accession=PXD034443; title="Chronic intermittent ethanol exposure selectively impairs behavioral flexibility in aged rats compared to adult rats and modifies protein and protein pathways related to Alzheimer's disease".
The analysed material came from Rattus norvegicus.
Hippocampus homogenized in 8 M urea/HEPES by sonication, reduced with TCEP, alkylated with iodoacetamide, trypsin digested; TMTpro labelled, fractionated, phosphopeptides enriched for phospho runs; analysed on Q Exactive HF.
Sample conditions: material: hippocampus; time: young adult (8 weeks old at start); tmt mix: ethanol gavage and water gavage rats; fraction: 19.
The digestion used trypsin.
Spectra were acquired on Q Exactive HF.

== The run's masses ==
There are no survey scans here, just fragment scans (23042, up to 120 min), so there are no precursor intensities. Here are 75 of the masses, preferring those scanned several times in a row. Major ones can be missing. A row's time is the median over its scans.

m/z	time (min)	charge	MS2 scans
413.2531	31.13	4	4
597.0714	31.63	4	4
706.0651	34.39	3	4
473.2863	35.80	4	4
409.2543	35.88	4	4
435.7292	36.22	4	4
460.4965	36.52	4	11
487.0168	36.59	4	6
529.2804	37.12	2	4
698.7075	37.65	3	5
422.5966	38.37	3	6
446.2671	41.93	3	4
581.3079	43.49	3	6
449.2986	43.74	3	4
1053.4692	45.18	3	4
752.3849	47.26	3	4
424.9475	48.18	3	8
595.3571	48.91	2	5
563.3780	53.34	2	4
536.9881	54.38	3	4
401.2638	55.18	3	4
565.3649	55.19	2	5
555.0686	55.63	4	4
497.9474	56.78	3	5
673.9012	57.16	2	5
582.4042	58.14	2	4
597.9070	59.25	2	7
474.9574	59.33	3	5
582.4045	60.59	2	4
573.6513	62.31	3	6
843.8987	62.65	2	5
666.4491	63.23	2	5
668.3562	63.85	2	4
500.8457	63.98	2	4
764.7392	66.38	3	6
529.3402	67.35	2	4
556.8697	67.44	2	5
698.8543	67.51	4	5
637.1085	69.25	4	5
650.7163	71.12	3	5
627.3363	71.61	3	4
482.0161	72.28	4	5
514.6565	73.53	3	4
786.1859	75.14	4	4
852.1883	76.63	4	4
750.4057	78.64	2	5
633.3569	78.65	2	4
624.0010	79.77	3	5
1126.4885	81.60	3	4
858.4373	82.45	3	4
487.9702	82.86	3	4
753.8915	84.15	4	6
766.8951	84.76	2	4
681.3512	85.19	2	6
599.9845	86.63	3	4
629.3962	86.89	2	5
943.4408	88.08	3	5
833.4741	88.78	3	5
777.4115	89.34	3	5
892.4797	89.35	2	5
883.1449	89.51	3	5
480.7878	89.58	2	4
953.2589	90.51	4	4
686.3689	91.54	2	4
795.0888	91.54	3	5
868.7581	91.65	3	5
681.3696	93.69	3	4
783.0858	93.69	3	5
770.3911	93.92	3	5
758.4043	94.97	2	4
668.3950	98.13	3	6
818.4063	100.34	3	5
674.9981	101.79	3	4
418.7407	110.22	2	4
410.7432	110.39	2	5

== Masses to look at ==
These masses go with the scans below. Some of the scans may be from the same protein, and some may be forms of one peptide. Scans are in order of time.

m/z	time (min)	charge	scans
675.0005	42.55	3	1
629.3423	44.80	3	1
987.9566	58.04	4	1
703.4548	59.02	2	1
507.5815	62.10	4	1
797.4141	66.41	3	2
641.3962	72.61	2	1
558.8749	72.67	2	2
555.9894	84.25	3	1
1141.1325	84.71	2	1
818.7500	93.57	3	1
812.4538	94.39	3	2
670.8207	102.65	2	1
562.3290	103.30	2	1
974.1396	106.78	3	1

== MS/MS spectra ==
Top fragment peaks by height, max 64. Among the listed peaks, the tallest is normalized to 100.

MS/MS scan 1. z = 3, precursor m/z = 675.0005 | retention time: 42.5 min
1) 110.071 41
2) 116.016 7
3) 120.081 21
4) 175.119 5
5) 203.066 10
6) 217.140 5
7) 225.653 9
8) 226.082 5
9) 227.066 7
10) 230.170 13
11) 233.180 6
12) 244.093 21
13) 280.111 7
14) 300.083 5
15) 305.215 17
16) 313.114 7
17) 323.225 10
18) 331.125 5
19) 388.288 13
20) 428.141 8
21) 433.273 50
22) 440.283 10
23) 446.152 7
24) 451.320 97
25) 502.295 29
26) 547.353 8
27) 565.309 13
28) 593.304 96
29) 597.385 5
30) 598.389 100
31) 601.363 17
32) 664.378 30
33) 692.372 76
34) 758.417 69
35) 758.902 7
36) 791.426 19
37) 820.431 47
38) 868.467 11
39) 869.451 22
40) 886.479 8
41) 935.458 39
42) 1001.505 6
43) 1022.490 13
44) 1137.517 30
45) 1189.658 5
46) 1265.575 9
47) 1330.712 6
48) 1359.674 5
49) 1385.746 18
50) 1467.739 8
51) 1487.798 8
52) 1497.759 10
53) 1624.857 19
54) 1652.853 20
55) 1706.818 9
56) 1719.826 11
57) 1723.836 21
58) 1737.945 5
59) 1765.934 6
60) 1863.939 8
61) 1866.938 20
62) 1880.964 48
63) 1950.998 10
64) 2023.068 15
First choice: [TMTpro]-QC[Carbamidomethyl]VQDSDQC[Carbamidomethyl]FK[TMTpro] - 99%
Peak annotations:
y1	451.320
y2	598.389
y3	758.417
y4	886.479
y5	1001.505
b1	433.273
b2	593.304
b3	692.372
b4	820.431
b5	935.458
b6	1022.490
b7	1137.517
b8	1265.575
y4-H2O	868.467
y4-NH3	869.451
a2	565.309
a3	664.378
internal DS	203.066
internal QD	244.093
internal QDS-H2O	313.114
internal QDS	331.125
internal QDSD	446.152
immonium F	120.081
cleaved tag	305.215

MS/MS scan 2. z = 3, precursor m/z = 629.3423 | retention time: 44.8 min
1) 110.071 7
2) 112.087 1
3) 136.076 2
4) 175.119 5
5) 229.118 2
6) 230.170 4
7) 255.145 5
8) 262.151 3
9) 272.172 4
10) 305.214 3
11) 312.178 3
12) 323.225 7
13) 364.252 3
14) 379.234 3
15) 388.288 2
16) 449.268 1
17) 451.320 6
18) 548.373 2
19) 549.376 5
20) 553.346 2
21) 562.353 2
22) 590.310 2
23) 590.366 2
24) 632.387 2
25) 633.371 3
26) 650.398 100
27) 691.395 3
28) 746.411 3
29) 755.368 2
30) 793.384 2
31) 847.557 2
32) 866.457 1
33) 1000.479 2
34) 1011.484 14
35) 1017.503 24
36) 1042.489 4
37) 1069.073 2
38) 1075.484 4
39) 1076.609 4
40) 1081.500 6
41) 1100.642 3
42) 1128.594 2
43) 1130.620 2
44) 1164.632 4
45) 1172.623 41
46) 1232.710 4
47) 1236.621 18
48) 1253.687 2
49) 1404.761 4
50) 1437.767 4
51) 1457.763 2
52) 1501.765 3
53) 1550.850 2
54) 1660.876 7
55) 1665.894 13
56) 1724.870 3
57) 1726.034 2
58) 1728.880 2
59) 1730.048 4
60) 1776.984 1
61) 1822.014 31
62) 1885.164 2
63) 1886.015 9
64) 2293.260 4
First choice: [TMTpro]-SM[Oxidation]DRPLTDPPALPR - 99%
Peak annotations:
y1	175.119
y2	272.172
y5	553.346
y6	650.398
y10	1076.609
y11	1232.710
b8	1236.621
b11	1501.765
y2-NH3	255.145
y6-NH3	633.371
b3-CH4SO	590.310
b4-CH4SO	746.411
b4-NH3	793.384
b8-CH4SO	1172.623
b11-CH4SO	1437.767
b12-CH4SO	1550.850
a1	364.252
precursor	1886.015
internal PPAL	379.234
immonium R-NH3	112.087
cleaved tag	305.214

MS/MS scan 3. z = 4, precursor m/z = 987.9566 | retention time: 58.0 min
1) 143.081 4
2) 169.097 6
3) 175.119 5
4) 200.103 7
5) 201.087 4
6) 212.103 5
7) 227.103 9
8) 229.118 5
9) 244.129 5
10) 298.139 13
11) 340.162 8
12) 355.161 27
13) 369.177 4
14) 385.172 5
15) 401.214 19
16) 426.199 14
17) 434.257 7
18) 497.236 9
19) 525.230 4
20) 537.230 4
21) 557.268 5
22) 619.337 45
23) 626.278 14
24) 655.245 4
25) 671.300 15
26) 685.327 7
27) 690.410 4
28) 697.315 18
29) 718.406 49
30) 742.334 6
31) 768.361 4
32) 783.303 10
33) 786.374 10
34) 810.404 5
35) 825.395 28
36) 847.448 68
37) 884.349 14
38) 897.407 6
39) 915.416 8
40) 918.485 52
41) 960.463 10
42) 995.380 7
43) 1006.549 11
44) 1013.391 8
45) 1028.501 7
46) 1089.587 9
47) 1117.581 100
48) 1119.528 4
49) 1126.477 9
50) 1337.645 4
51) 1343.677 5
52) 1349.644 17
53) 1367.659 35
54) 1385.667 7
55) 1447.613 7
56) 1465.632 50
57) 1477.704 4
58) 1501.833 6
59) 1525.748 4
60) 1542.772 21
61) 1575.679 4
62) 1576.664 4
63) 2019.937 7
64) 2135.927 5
First choice: [TMTpro]-EGQVEAAQPEQAAEAPAESSAQPNQLETGASS[Phospho]PER - 70%; else [TMTpro]-EGQVEAAQPEQAAEAPAESSAQPNQLETGAS[Phospho]SPER - 25%
The peaks do not settle the modification site.
Peak annotations, taking the likeliest candidate:
y1	175.119
y3	401.214
y5	655.245
y7	783.303
y8	884.349
y9	1013.391
y10	1126.477
y13	1465.632
y20	2135.927
b1	434.257
b3	619.337
b4	718.406
b5	847.448
b6	918.485
b8	1117.581
b10	1343.677
b12	1542.772
y5-H3PO4	557.268
y7-H3PO4	685.327
y8-H3PO4	786.374
y9-H3PO4	915.416
y9-H2O	995.380
y10-H3PO4	1028.501
y13-H3PO4	1367.659
y13-H2O	1447.613
y14-H2O	1575.679
y14-NH3	1576.664
b12-NH3	1525.748
a4	690.410
a8	1089.587
internal AA	143.081
internal AP	169.097
internal AQ	200.103
internal EA	201.087
internal PN	212.103
internal PE	227.103
internal VE	229.118
internal EAP	298.139
internal QPN	340.162
internal QPE	355.161
internal AEAP	369.177
internal PAES	385.172
internal AQPE	426.199
internal PEQAA	497.236
internal PEQAAE	626.278

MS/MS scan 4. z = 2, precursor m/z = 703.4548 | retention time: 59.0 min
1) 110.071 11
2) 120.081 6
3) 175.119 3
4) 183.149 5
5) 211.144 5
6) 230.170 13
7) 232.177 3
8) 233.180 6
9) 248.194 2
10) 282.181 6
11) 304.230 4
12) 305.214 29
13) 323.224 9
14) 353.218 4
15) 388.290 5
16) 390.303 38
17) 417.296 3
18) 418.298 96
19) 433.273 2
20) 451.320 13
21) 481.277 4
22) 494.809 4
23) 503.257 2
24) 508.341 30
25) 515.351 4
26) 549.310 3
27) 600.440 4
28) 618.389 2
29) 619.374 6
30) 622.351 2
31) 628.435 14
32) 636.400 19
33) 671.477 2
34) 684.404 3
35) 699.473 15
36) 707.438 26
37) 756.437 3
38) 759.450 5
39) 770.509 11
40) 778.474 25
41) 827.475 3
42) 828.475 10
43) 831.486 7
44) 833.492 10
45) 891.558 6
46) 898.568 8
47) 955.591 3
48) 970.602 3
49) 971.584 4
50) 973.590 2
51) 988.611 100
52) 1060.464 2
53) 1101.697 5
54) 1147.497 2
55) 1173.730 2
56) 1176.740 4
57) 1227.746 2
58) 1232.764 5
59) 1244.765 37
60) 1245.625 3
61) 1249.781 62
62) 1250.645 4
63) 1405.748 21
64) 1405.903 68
First choice: [TMTpro]-LPLAAQGK[TMTpro] - 99%
Peak annotations:
y1	451.320
y2	508.341
y3	636.400
y4	707.438
y5	778.474
y6	891.558
y7	988.611
y7^2	494.809
b1	418.298
b2	515.351
b3	628.435
b4	699.473
b5	770.509
b6	898.568
b7	955.591
y3-H2O	618.389
y3-NH3	619.374
y7-NH3	971.584
a1	390.303
a3	600.440
a4	671.477
precursor	1405.903
internal PL-CO	183.149
internal PL	211.144
internal PLA	282.181
internal PLAA	353.218
internal PLAAQ	481.277
cleaved tag	305.214

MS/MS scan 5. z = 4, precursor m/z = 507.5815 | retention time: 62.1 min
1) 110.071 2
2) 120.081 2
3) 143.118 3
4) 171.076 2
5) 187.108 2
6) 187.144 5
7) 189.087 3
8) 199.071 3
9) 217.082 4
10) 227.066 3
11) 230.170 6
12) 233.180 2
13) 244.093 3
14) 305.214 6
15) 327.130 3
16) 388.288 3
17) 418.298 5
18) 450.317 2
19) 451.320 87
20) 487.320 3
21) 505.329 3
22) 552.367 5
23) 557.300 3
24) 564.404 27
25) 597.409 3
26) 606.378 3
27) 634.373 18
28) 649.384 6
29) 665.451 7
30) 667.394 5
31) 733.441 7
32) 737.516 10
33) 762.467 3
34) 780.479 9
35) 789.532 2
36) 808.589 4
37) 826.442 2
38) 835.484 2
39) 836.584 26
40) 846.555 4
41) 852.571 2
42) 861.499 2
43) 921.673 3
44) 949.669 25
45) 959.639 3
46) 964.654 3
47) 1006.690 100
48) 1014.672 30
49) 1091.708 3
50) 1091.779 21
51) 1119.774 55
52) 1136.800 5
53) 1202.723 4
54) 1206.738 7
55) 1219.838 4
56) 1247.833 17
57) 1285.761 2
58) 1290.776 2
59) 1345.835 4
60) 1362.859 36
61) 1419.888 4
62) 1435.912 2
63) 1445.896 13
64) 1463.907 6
First choice: [TMTpro]-K[TMTpro]VLGLQDTIK[TMTpro] - 99%
Peak annotations:
y1	451.320
y2	564.404
y3	665.451
y4	780.479
b1	737.516
b2	836.584
b3	949.669
b4	1006.690
b5	1119.774
b6	1247.833
b7	1362.859
b8	1463.907
y4-H2O	762.467
b7-NH3	1345.835
b8-H2O	1445.896
a2	808.589
a3	921.673
a5	1091.779
a6	1219.838
a8	1435.912
internal DT-CO	189.087
internal DT-H2O	199.071
internal DT	217.082
internal QD	244.093
cleaved tag	305.214

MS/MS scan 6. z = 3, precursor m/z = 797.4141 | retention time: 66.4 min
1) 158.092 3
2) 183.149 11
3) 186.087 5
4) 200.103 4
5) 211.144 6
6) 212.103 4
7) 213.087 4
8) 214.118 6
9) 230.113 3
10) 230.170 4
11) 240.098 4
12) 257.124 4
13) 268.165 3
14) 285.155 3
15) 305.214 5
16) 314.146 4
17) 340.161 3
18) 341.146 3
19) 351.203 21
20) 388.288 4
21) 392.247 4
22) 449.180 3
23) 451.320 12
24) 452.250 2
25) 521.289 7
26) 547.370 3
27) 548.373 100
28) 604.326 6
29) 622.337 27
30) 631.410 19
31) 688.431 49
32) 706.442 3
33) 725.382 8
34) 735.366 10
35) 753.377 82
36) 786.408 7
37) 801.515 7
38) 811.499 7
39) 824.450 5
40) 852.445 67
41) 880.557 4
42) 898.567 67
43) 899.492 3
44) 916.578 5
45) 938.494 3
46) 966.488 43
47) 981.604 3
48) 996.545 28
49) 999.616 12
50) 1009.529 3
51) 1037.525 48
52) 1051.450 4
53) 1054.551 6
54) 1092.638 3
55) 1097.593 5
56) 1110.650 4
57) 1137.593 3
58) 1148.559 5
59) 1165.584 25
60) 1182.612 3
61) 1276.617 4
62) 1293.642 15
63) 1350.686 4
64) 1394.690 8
First choice: [TMTpro]-SETMVNAQQTPLGT[Phospho]PK[TMTpro] - 99%
Peak annotations:
y1	451.320
y2	548.373
y4	786.408
y5	899.492
y6	996.545
y7	1097.593
b1	392.247
b2	521.289
b3	622.337
b4	753.377
b5	852.445
b6	966.488
b7	1037.525
b8	1165.584
b9	1293.642
b10	1394.690
y3-H3PO4	631.410
y4-H3PO4	688.431
y5-H3PO4	801.515
y6-H3PO4	898.567
y7-H3PO4	999.616
b3-H2O	604.326
b4-H2O	735.366
b8-NH3	1148.559
b9-NH3	1276.617
a4	725.382
a5	824.450
a6	938.494
a7	1009.529
a8	1137.593
internal NA-CO	158.092
internal PL-CO	183.149
internal NA	186.087
internal AQ	200.103
internal PL	211.144
internal QT-H2O	212.103
internal VN	214.118
internal QT	230.113
internal QQ	257.124
internal PLG	268.165
internal VNA	285.155
internal NAQ	314.146
internal PLGT[Phospho]	449.180
cleaved tag	305.214

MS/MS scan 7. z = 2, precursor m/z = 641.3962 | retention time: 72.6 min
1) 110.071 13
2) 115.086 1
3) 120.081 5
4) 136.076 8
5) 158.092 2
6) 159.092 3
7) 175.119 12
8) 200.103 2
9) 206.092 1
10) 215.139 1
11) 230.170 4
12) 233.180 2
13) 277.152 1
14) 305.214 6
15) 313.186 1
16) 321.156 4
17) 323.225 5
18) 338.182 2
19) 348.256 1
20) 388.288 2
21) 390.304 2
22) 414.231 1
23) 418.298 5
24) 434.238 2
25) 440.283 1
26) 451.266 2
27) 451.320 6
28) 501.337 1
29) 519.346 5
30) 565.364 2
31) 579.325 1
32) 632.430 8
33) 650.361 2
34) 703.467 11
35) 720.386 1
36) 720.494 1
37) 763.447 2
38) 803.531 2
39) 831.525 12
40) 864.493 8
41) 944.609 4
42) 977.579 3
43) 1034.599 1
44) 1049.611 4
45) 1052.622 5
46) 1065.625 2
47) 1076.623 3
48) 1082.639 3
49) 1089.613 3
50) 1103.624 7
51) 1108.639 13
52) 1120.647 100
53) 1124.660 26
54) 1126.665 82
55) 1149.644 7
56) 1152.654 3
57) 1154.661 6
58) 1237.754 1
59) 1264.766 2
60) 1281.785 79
First choice: [TMTpro]-LTLAQLYR - 99%
Peak annotations:
y1	175.119
y2	338.182
y3	451.266
y4	579.325
y5	650.361
y6	763.447
y7	864.493
b1	418.298
b2	519.346
b3	632.430
b4	703.467
b5	831.525
b6	944.609
y1-NH3	158.092
y2-NH3	321.156
y3-NH3	434.238
b2-H2O	501.337
a1	390.304
a5	803.531
precursor	1281.785
immonium Y	136.076
cleaved tag	305.214

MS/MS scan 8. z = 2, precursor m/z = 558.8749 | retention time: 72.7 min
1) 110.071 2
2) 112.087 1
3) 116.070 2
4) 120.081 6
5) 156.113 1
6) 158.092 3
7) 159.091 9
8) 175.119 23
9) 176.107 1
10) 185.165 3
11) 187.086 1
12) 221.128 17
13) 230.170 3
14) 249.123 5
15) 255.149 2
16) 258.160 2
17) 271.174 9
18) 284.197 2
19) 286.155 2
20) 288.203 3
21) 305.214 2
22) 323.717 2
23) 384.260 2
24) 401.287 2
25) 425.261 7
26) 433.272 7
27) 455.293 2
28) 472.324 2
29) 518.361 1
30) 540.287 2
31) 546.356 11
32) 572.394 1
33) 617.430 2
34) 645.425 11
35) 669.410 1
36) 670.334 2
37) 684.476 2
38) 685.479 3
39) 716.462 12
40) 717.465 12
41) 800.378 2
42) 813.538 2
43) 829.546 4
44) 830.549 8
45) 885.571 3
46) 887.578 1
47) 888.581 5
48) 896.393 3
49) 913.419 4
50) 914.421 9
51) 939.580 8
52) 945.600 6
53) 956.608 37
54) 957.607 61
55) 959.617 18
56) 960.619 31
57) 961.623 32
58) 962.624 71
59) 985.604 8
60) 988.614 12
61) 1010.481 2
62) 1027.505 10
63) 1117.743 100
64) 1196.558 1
First choice: [TMTpro]-QLVALLR - 60%; else [TMTpro]-QLVALIR - 40%
These differ only by I and L, which have the same mass.
Peak annotations, taking the likeliest candidate:
y1	175.119
y2	288.203
y3	401.287
y4	472.324
y6	684.476
b1	433.272
b2	546.356
b3	645.425
b4	716.462
b5	829.546
y1-NH3	158.092
y2-NH3	271.174
y3-NH3	384.260
y4-NH3	455.293
a2	518.361
a3	617.430
immonium R-NH3	112.087
cleaved tag	305.214

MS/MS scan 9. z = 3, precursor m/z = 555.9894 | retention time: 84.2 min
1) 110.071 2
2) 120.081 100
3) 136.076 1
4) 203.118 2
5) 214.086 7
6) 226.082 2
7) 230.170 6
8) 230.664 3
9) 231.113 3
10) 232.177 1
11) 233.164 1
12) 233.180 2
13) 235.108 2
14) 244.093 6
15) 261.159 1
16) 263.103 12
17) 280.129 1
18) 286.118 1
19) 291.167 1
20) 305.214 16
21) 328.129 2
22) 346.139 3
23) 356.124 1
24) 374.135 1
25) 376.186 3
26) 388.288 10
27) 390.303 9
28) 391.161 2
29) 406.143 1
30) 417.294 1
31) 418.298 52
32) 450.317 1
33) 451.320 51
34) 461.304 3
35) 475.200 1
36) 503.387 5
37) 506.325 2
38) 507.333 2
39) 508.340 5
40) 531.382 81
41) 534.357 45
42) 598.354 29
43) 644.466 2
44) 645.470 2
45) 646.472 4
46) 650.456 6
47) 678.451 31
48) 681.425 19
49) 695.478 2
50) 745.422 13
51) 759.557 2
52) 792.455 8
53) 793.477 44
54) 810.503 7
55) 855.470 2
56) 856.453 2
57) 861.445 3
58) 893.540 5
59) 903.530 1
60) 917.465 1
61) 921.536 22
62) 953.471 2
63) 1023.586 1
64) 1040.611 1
First choice: [TMTpro]-LLFDQFM[Oxidation]K[TMTpro] - 99%
Peak annotations:
y1	451.320
y2	598.354
y3	745.422
b1	418.298
b2	531.382
b3	678.451
b4	793.477
b5	921.536
y2-CH4SO	534.357
y2-NH3^2	291.167
y3-CH4SO	681.425
y4-H2O	855.470
y4-NH3	856.453
b5-H2O	903.530
a1	390.303
a2	503.387
a3	650.456
a5	893.540
internal LF-CO	233.164
internal FD-CO	235.108
internal DQ	244.093
internal LF	261.159
internal FD	263.103
internal LFD	376.186
internal FDQ	391.161
immonium F	120.081
cleaved tag	305.214

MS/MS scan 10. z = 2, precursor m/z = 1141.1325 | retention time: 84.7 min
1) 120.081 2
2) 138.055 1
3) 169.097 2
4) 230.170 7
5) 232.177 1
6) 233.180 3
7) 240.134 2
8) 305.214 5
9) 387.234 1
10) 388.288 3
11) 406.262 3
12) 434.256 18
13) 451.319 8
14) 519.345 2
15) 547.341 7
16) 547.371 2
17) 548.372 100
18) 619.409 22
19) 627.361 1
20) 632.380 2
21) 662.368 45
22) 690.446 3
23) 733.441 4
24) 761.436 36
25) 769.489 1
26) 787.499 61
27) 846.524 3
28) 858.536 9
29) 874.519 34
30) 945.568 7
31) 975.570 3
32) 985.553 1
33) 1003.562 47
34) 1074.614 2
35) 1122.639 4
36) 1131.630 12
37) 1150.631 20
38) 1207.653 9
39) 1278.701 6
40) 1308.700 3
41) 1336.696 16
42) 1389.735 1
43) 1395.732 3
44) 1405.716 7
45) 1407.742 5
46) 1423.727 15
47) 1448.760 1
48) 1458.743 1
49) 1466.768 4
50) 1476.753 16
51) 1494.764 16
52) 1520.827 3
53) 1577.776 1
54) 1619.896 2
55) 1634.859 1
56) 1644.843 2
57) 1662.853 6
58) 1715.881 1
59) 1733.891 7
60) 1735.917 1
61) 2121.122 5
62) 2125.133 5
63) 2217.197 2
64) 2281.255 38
First choice: [TMTpro]-EIDVLEFGESAPAAPK[TMTpro] - 99%
Peak annotations:
y1	451.319
y2	548.372
y3	619.409
y4	690.446
y5	787.499
y6	858.536
y7	945.568
y8	1074.614
y9	1131.630
y10	1278.701
y11	1407.742
y12	1520.827
y13	1619.896
b1	434.256
b2	547.341
b3	662.368
b4	761.436
b5	874.519
b6	1003.562
b7	1150.631
b8	1207.653
b9	1336.696
b10	1423.727
b11	1494.764
b13	1662.853
b14	1733.891
y11-H2O	1389.735
b6-H2O	985.553
b10-H2O	1405.716
b11-H2O	1476.753
b13-H2O	1644.843
b14-H2O	1715.881
a1	406.262
a2	519.345
a4	733.441
a5	846.524
a6	975.570
a7	1122.639
a9	1308.700
a10	1395.732
a11	1466.768
a13	1634.859
precursor	2281.255
internal AP	169.097
internal APA	240.134
immonium F	120.081
cleaved tag	305.214

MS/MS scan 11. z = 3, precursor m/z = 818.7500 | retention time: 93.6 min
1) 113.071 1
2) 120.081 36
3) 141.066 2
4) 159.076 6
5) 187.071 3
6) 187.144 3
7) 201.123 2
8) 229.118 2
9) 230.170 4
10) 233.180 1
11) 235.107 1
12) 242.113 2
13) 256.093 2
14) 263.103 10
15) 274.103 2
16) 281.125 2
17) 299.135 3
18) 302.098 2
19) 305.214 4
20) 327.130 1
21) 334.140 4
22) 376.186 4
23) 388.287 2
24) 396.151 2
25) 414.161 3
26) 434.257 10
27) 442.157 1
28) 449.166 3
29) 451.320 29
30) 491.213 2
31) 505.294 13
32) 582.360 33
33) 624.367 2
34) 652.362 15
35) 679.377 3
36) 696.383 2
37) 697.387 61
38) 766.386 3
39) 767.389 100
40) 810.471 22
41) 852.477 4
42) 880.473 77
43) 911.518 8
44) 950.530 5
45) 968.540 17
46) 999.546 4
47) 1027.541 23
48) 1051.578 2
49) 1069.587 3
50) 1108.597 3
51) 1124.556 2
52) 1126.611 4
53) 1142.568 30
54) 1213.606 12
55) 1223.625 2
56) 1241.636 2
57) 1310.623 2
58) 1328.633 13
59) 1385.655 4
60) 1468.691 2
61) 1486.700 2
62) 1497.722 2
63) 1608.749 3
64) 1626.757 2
First choice: [TMTpro]-EAFDLFDADGTGTIDMK[TMTpro] - 99%
Peak annotations:
y1	451.320
y2	582.360
y3	697.387
y4	810.471
y5	911.518
y6	968.540
y7	1069.587
y8	1126.611
y9	1241.636
b1	434.257
b2	505.294
b3	652.362
b4	767.389
b5	880.473
b6	1027.541
b7	1142.568
b8	1213.606
b9	1328.633
b10	1385.655
b11	1486.700
y3-H2O	679.377
y6-H2O	950.530
y7-H2O	1051.578
y8-H2O	1108.597
y9-H2O	1223.625
b7-H2O	1124.556
b9-H2O	1310.623
b11-H2O	1468.691
b13-H2O	1626.757
a3	624.367
a5	852.477
a6	999.546
internal GT-H2O	141.066
internal GT	159.076
internal DA	187.071
internal DL-CO	201.123
internal DL	229.118
internal FD-CO	235.107
internal DGT-H2O	256.093
internal FD	263.103
internal DGT	274.103
internal DAD	302.098
internal AFD	334.140
internal FDL	376.186
internal FDAD	449.166
internal DLFD	491.213
immonium F	120.081
cleaved tag	305.214

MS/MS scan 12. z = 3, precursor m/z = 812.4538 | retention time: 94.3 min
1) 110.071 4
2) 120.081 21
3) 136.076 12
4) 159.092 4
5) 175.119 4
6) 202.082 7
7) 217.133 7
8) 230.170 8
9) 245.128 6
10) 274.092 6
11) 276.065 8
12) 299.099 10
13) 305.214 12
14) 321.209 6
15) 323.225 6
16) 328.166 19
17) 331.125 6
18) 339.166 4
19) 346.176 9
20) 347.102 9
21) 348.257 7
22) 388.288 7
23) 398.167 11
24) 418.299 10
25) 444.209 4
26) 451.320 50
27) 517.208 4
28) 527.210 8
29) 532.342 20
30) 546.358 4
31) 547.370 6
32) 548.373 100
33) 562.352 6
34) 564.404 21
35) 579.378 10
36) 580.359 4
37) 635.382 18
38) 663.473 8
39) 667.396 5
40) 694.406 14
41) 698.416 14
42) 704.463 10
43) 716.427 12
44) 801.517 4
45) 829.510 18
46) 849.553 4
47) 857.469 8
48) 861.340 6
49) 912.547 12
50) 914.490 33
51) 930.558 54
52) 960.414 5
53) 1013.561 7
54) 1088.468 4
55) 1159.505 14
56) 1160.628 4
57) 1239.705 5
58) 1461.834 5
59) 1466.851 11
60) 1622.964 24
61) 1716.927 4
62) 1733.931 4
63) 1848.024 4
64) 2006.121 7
First choice: [TMTpro]-LNPSLTPFTFVGYDQK[TMTpro] - 99%
Peak annotations:
y1	451.320
y2	579.378
y3	694.406
y4	857.469
y5	914.490
y6	1013.561
y7	1160.628
b1	418.299
b2	532.342
b4	716.427
b5	829.510
b6	930.558
y2-NH3	562.352
b4-H2O	698.416
b6-H2O	912.547
a5	801.517
internal PF-CO	217.133
internal PF	245.128
internal TPF-H2O	328.166
internal TPF	346.176
immonium F	120.081
immonium Y	136.076
cleaved tag	305.214

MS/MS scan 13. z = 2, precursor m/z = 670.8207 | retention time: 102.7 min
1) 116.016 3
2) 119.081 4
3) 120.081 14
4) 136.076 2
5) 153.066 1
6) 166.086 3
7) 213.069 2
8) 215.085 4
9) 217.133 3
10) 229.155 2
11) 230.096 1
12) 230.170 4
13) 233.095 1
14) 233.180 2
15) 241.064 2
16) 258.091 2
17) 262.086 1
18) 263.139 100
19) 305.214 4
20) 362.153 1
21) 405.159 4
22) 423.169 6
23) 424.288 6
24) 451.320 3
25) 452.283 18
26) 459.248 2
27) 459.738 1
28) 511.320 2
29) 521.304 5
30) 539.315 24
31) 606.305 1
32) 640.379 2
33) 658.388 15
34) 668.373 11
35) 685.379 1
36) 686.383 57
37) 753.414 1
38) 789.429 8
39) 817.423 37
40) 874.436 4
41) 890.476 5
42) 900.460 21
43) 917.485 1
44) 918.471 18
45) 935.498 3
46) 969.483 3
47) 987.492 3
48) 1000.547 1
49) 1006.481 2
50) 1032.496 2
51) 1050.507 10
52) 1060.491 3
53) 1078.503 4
First choice: [TMTpro]-FSFMTC[Carbamidomethyl]PF - 99%
Peak annotations:
y1	166.086
y2	263.139
y3	423.169
b1	452.283
b2	539.315
b3	686.383
b4	817.423
b5	918.471
b6	1078.503
y3-H2O	405.159
b2-H2O	521.304
b3-H2O	668.373
b5-H2O	900.460
b6-H2O	1060.491
a1	424.288
a2	511.320
a3	658.388
a4	789.429
a5	890.476
a6	1050.507
internal MT-H2O	215.085
internal C[Carbamidomethyl]P-CO	230.096
internal MT	233.095
internal C[Carbamidomethyl]P	258.091
internal TC[Carbamidomethyl]	262.086
immonium F	120.081
cleaved tag	305.214

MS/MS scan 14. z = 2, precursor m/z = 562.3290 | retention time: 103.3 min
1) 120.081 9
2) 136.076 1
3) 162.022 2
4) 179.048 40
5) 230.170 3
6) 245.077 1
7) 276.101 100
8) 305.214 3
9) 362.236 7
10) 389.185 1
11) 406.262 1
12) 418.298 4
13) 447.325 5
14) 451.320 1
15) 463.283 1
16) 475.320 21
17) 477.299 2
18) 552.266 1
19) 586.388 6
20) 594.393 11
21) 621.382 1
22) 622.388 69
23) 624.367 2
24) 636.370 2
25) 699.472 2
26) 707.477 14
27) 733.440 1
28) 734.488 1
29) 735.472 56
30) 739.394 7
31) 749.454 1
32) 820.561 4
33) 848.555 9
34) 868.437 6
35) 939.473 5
First choice: [TMTpro]-GLFLLPC[Carbamidomethyl] - 50%; else [TMTpro]-GIFILPC[Carbamidomethyl] - 50%
These differ only by I and L, which have the same mass.
Peak annotations, taking the likeliest candidate:
y1	179.048
y2	276.101
y3	389.185
b1	362.236
b2	475.320
b3	622.388
b4	735.472
b5	848.555
a2	447.325
a3	594.393
a4	707.477
a5	820.561
immonium F	120.081
cleaved tag	305.214

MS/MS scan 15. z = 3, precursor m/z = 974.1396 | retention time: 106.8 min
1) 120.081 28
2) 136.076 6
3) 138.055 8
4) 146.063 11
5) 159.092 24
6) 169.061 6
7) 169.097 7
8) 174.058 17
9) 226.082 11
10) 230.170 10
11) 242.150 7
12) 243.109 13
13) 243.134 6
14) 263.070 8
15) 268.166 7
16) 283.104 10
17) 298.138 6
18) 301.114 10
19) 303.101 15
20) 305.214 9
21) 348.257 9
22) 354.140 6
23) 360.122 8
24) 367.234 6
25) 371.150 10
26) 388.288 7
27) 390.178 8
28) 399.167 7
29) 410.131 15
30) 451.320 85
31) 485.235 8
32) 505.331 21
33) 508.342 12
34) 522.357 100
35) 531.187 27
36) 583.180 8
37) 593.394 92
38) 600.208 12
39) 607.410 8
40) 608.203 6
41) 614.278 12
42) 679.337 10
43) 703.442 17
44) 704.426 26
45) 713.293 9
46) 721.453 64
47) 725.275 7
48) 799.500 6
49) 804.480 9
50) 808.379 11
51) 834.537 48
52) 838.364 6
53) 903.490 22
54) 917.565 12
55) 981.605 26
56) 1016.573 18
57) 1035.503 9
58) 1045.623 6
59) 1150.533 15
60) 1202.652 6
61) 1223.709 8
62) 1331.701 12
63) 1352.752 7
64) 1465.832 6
First choice: [Acetyl]-MEGNGSIDM[Oxidation]FSEVLENQFLQAAK[TMTpro] - 99%
Peak annotations:
y1	451.320
y2	522.357
y3	593.394
y4	721.453
y5	834.537
y6	981.605
y8	1223.709
y9	1352.752
y10	1465.832
b1	174.058
b2	303.101
b3	360.122
b5	531.187
y2-NH3	505.331
y4-H2O	703.442
y4-NH3	704.426
b6-H2O	600.208
b7-H2O	713.293
a1	146.063
internal LQ	242.150
internal NQ	243.109
internal LE	243.134
internal DM[Oxidation]	263.070
internal EGN-H2O	283.104
internal EGN	301.114
internal NQF	390.178
internal LENQ	485.235
immonium F	120.081
cleaved tag	305.214

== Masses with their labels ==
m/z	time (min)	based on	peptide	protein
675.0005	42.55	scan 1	[TMTpro]-QC[Carbamidomethyl]VQDSDQC[Carbamidomethyl]FK[TMTpro]	Notch2
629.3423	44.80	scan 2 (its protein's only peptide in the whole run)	[TMTpro]-SM[Oxidation]DRPLTDPPALPR	Akap1 (rests on one peptide)
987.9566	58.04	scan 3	[TMTpro]-EGQVEAAQPEQAAEAPAESSAQPNQLETGASS[Phospho]PER (site uncertain)	Zbtb20
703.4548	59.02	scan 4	[TMTpro]-LPLAAQGK[TMTpro]	Ube3a
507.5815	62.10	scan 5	[TMTpro]-K[TMTpro]VLGLQDTIK[TMTpro]	Palm
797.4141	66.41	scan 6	[TMTpro]-SETMVNAQQTPLGT[Phospho]PK[TMTpro]	Palm
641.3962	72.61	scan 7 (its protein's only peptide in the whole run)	[TMTpro]-LTLAQLYR	Plekhg5 (rests on one peptide)
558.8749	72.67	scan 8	[TMTpro]-QLVALLR (I or L uncertain)	Epn1 (or a close relative)
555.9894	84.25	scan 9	[TMTpro]-LLFDQFM[Oxidation]K[TMTpro]	Them4
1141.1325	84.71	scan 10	[TMTpro]-EIDVLEFGESAPAAPK[TMTpro]	Palm
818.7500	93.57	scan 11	[TMTpro]-EAFDLFDADGTGTIDMK[TMTpro]	Cetn2
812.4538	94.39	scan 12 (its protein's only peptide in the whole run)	[TMTpro]-LNPSLTPFTFVGYDQK[TMTpro]	Ca4 (rests on one peptide)
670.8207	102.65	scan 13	[TMTpro]-FSFMTC[Carbamidomethyl]PF	Ube3a
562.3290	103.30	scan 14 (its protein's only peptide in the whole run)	[TMTpro]-GLFLLPC[Carbamidomethyl] (I or L uncertain)	Steap3 (rests on one peptide)
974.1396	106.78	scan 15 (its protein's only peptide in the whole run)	[Acetyl]-MEGNGSIDM[Oxidation]FSEVLENQFLQAAK[TMTpro]	Txndc9 (rests on one peptide)

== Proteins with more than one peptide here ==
- Scans 4 and 13: 2 peptides of Ubiquitin-protein ligase E3A (Ube3a, A0ABK0L068). These scans cover residues 309-316 and 468-475 of its 868 residues.
- Scans 5, 6 and 10: 3 peptides of Paralemmin-1 (Palm, Q920Q0). These scans cover residues 94-109, 132-147 and 315-324 of its 383 residues.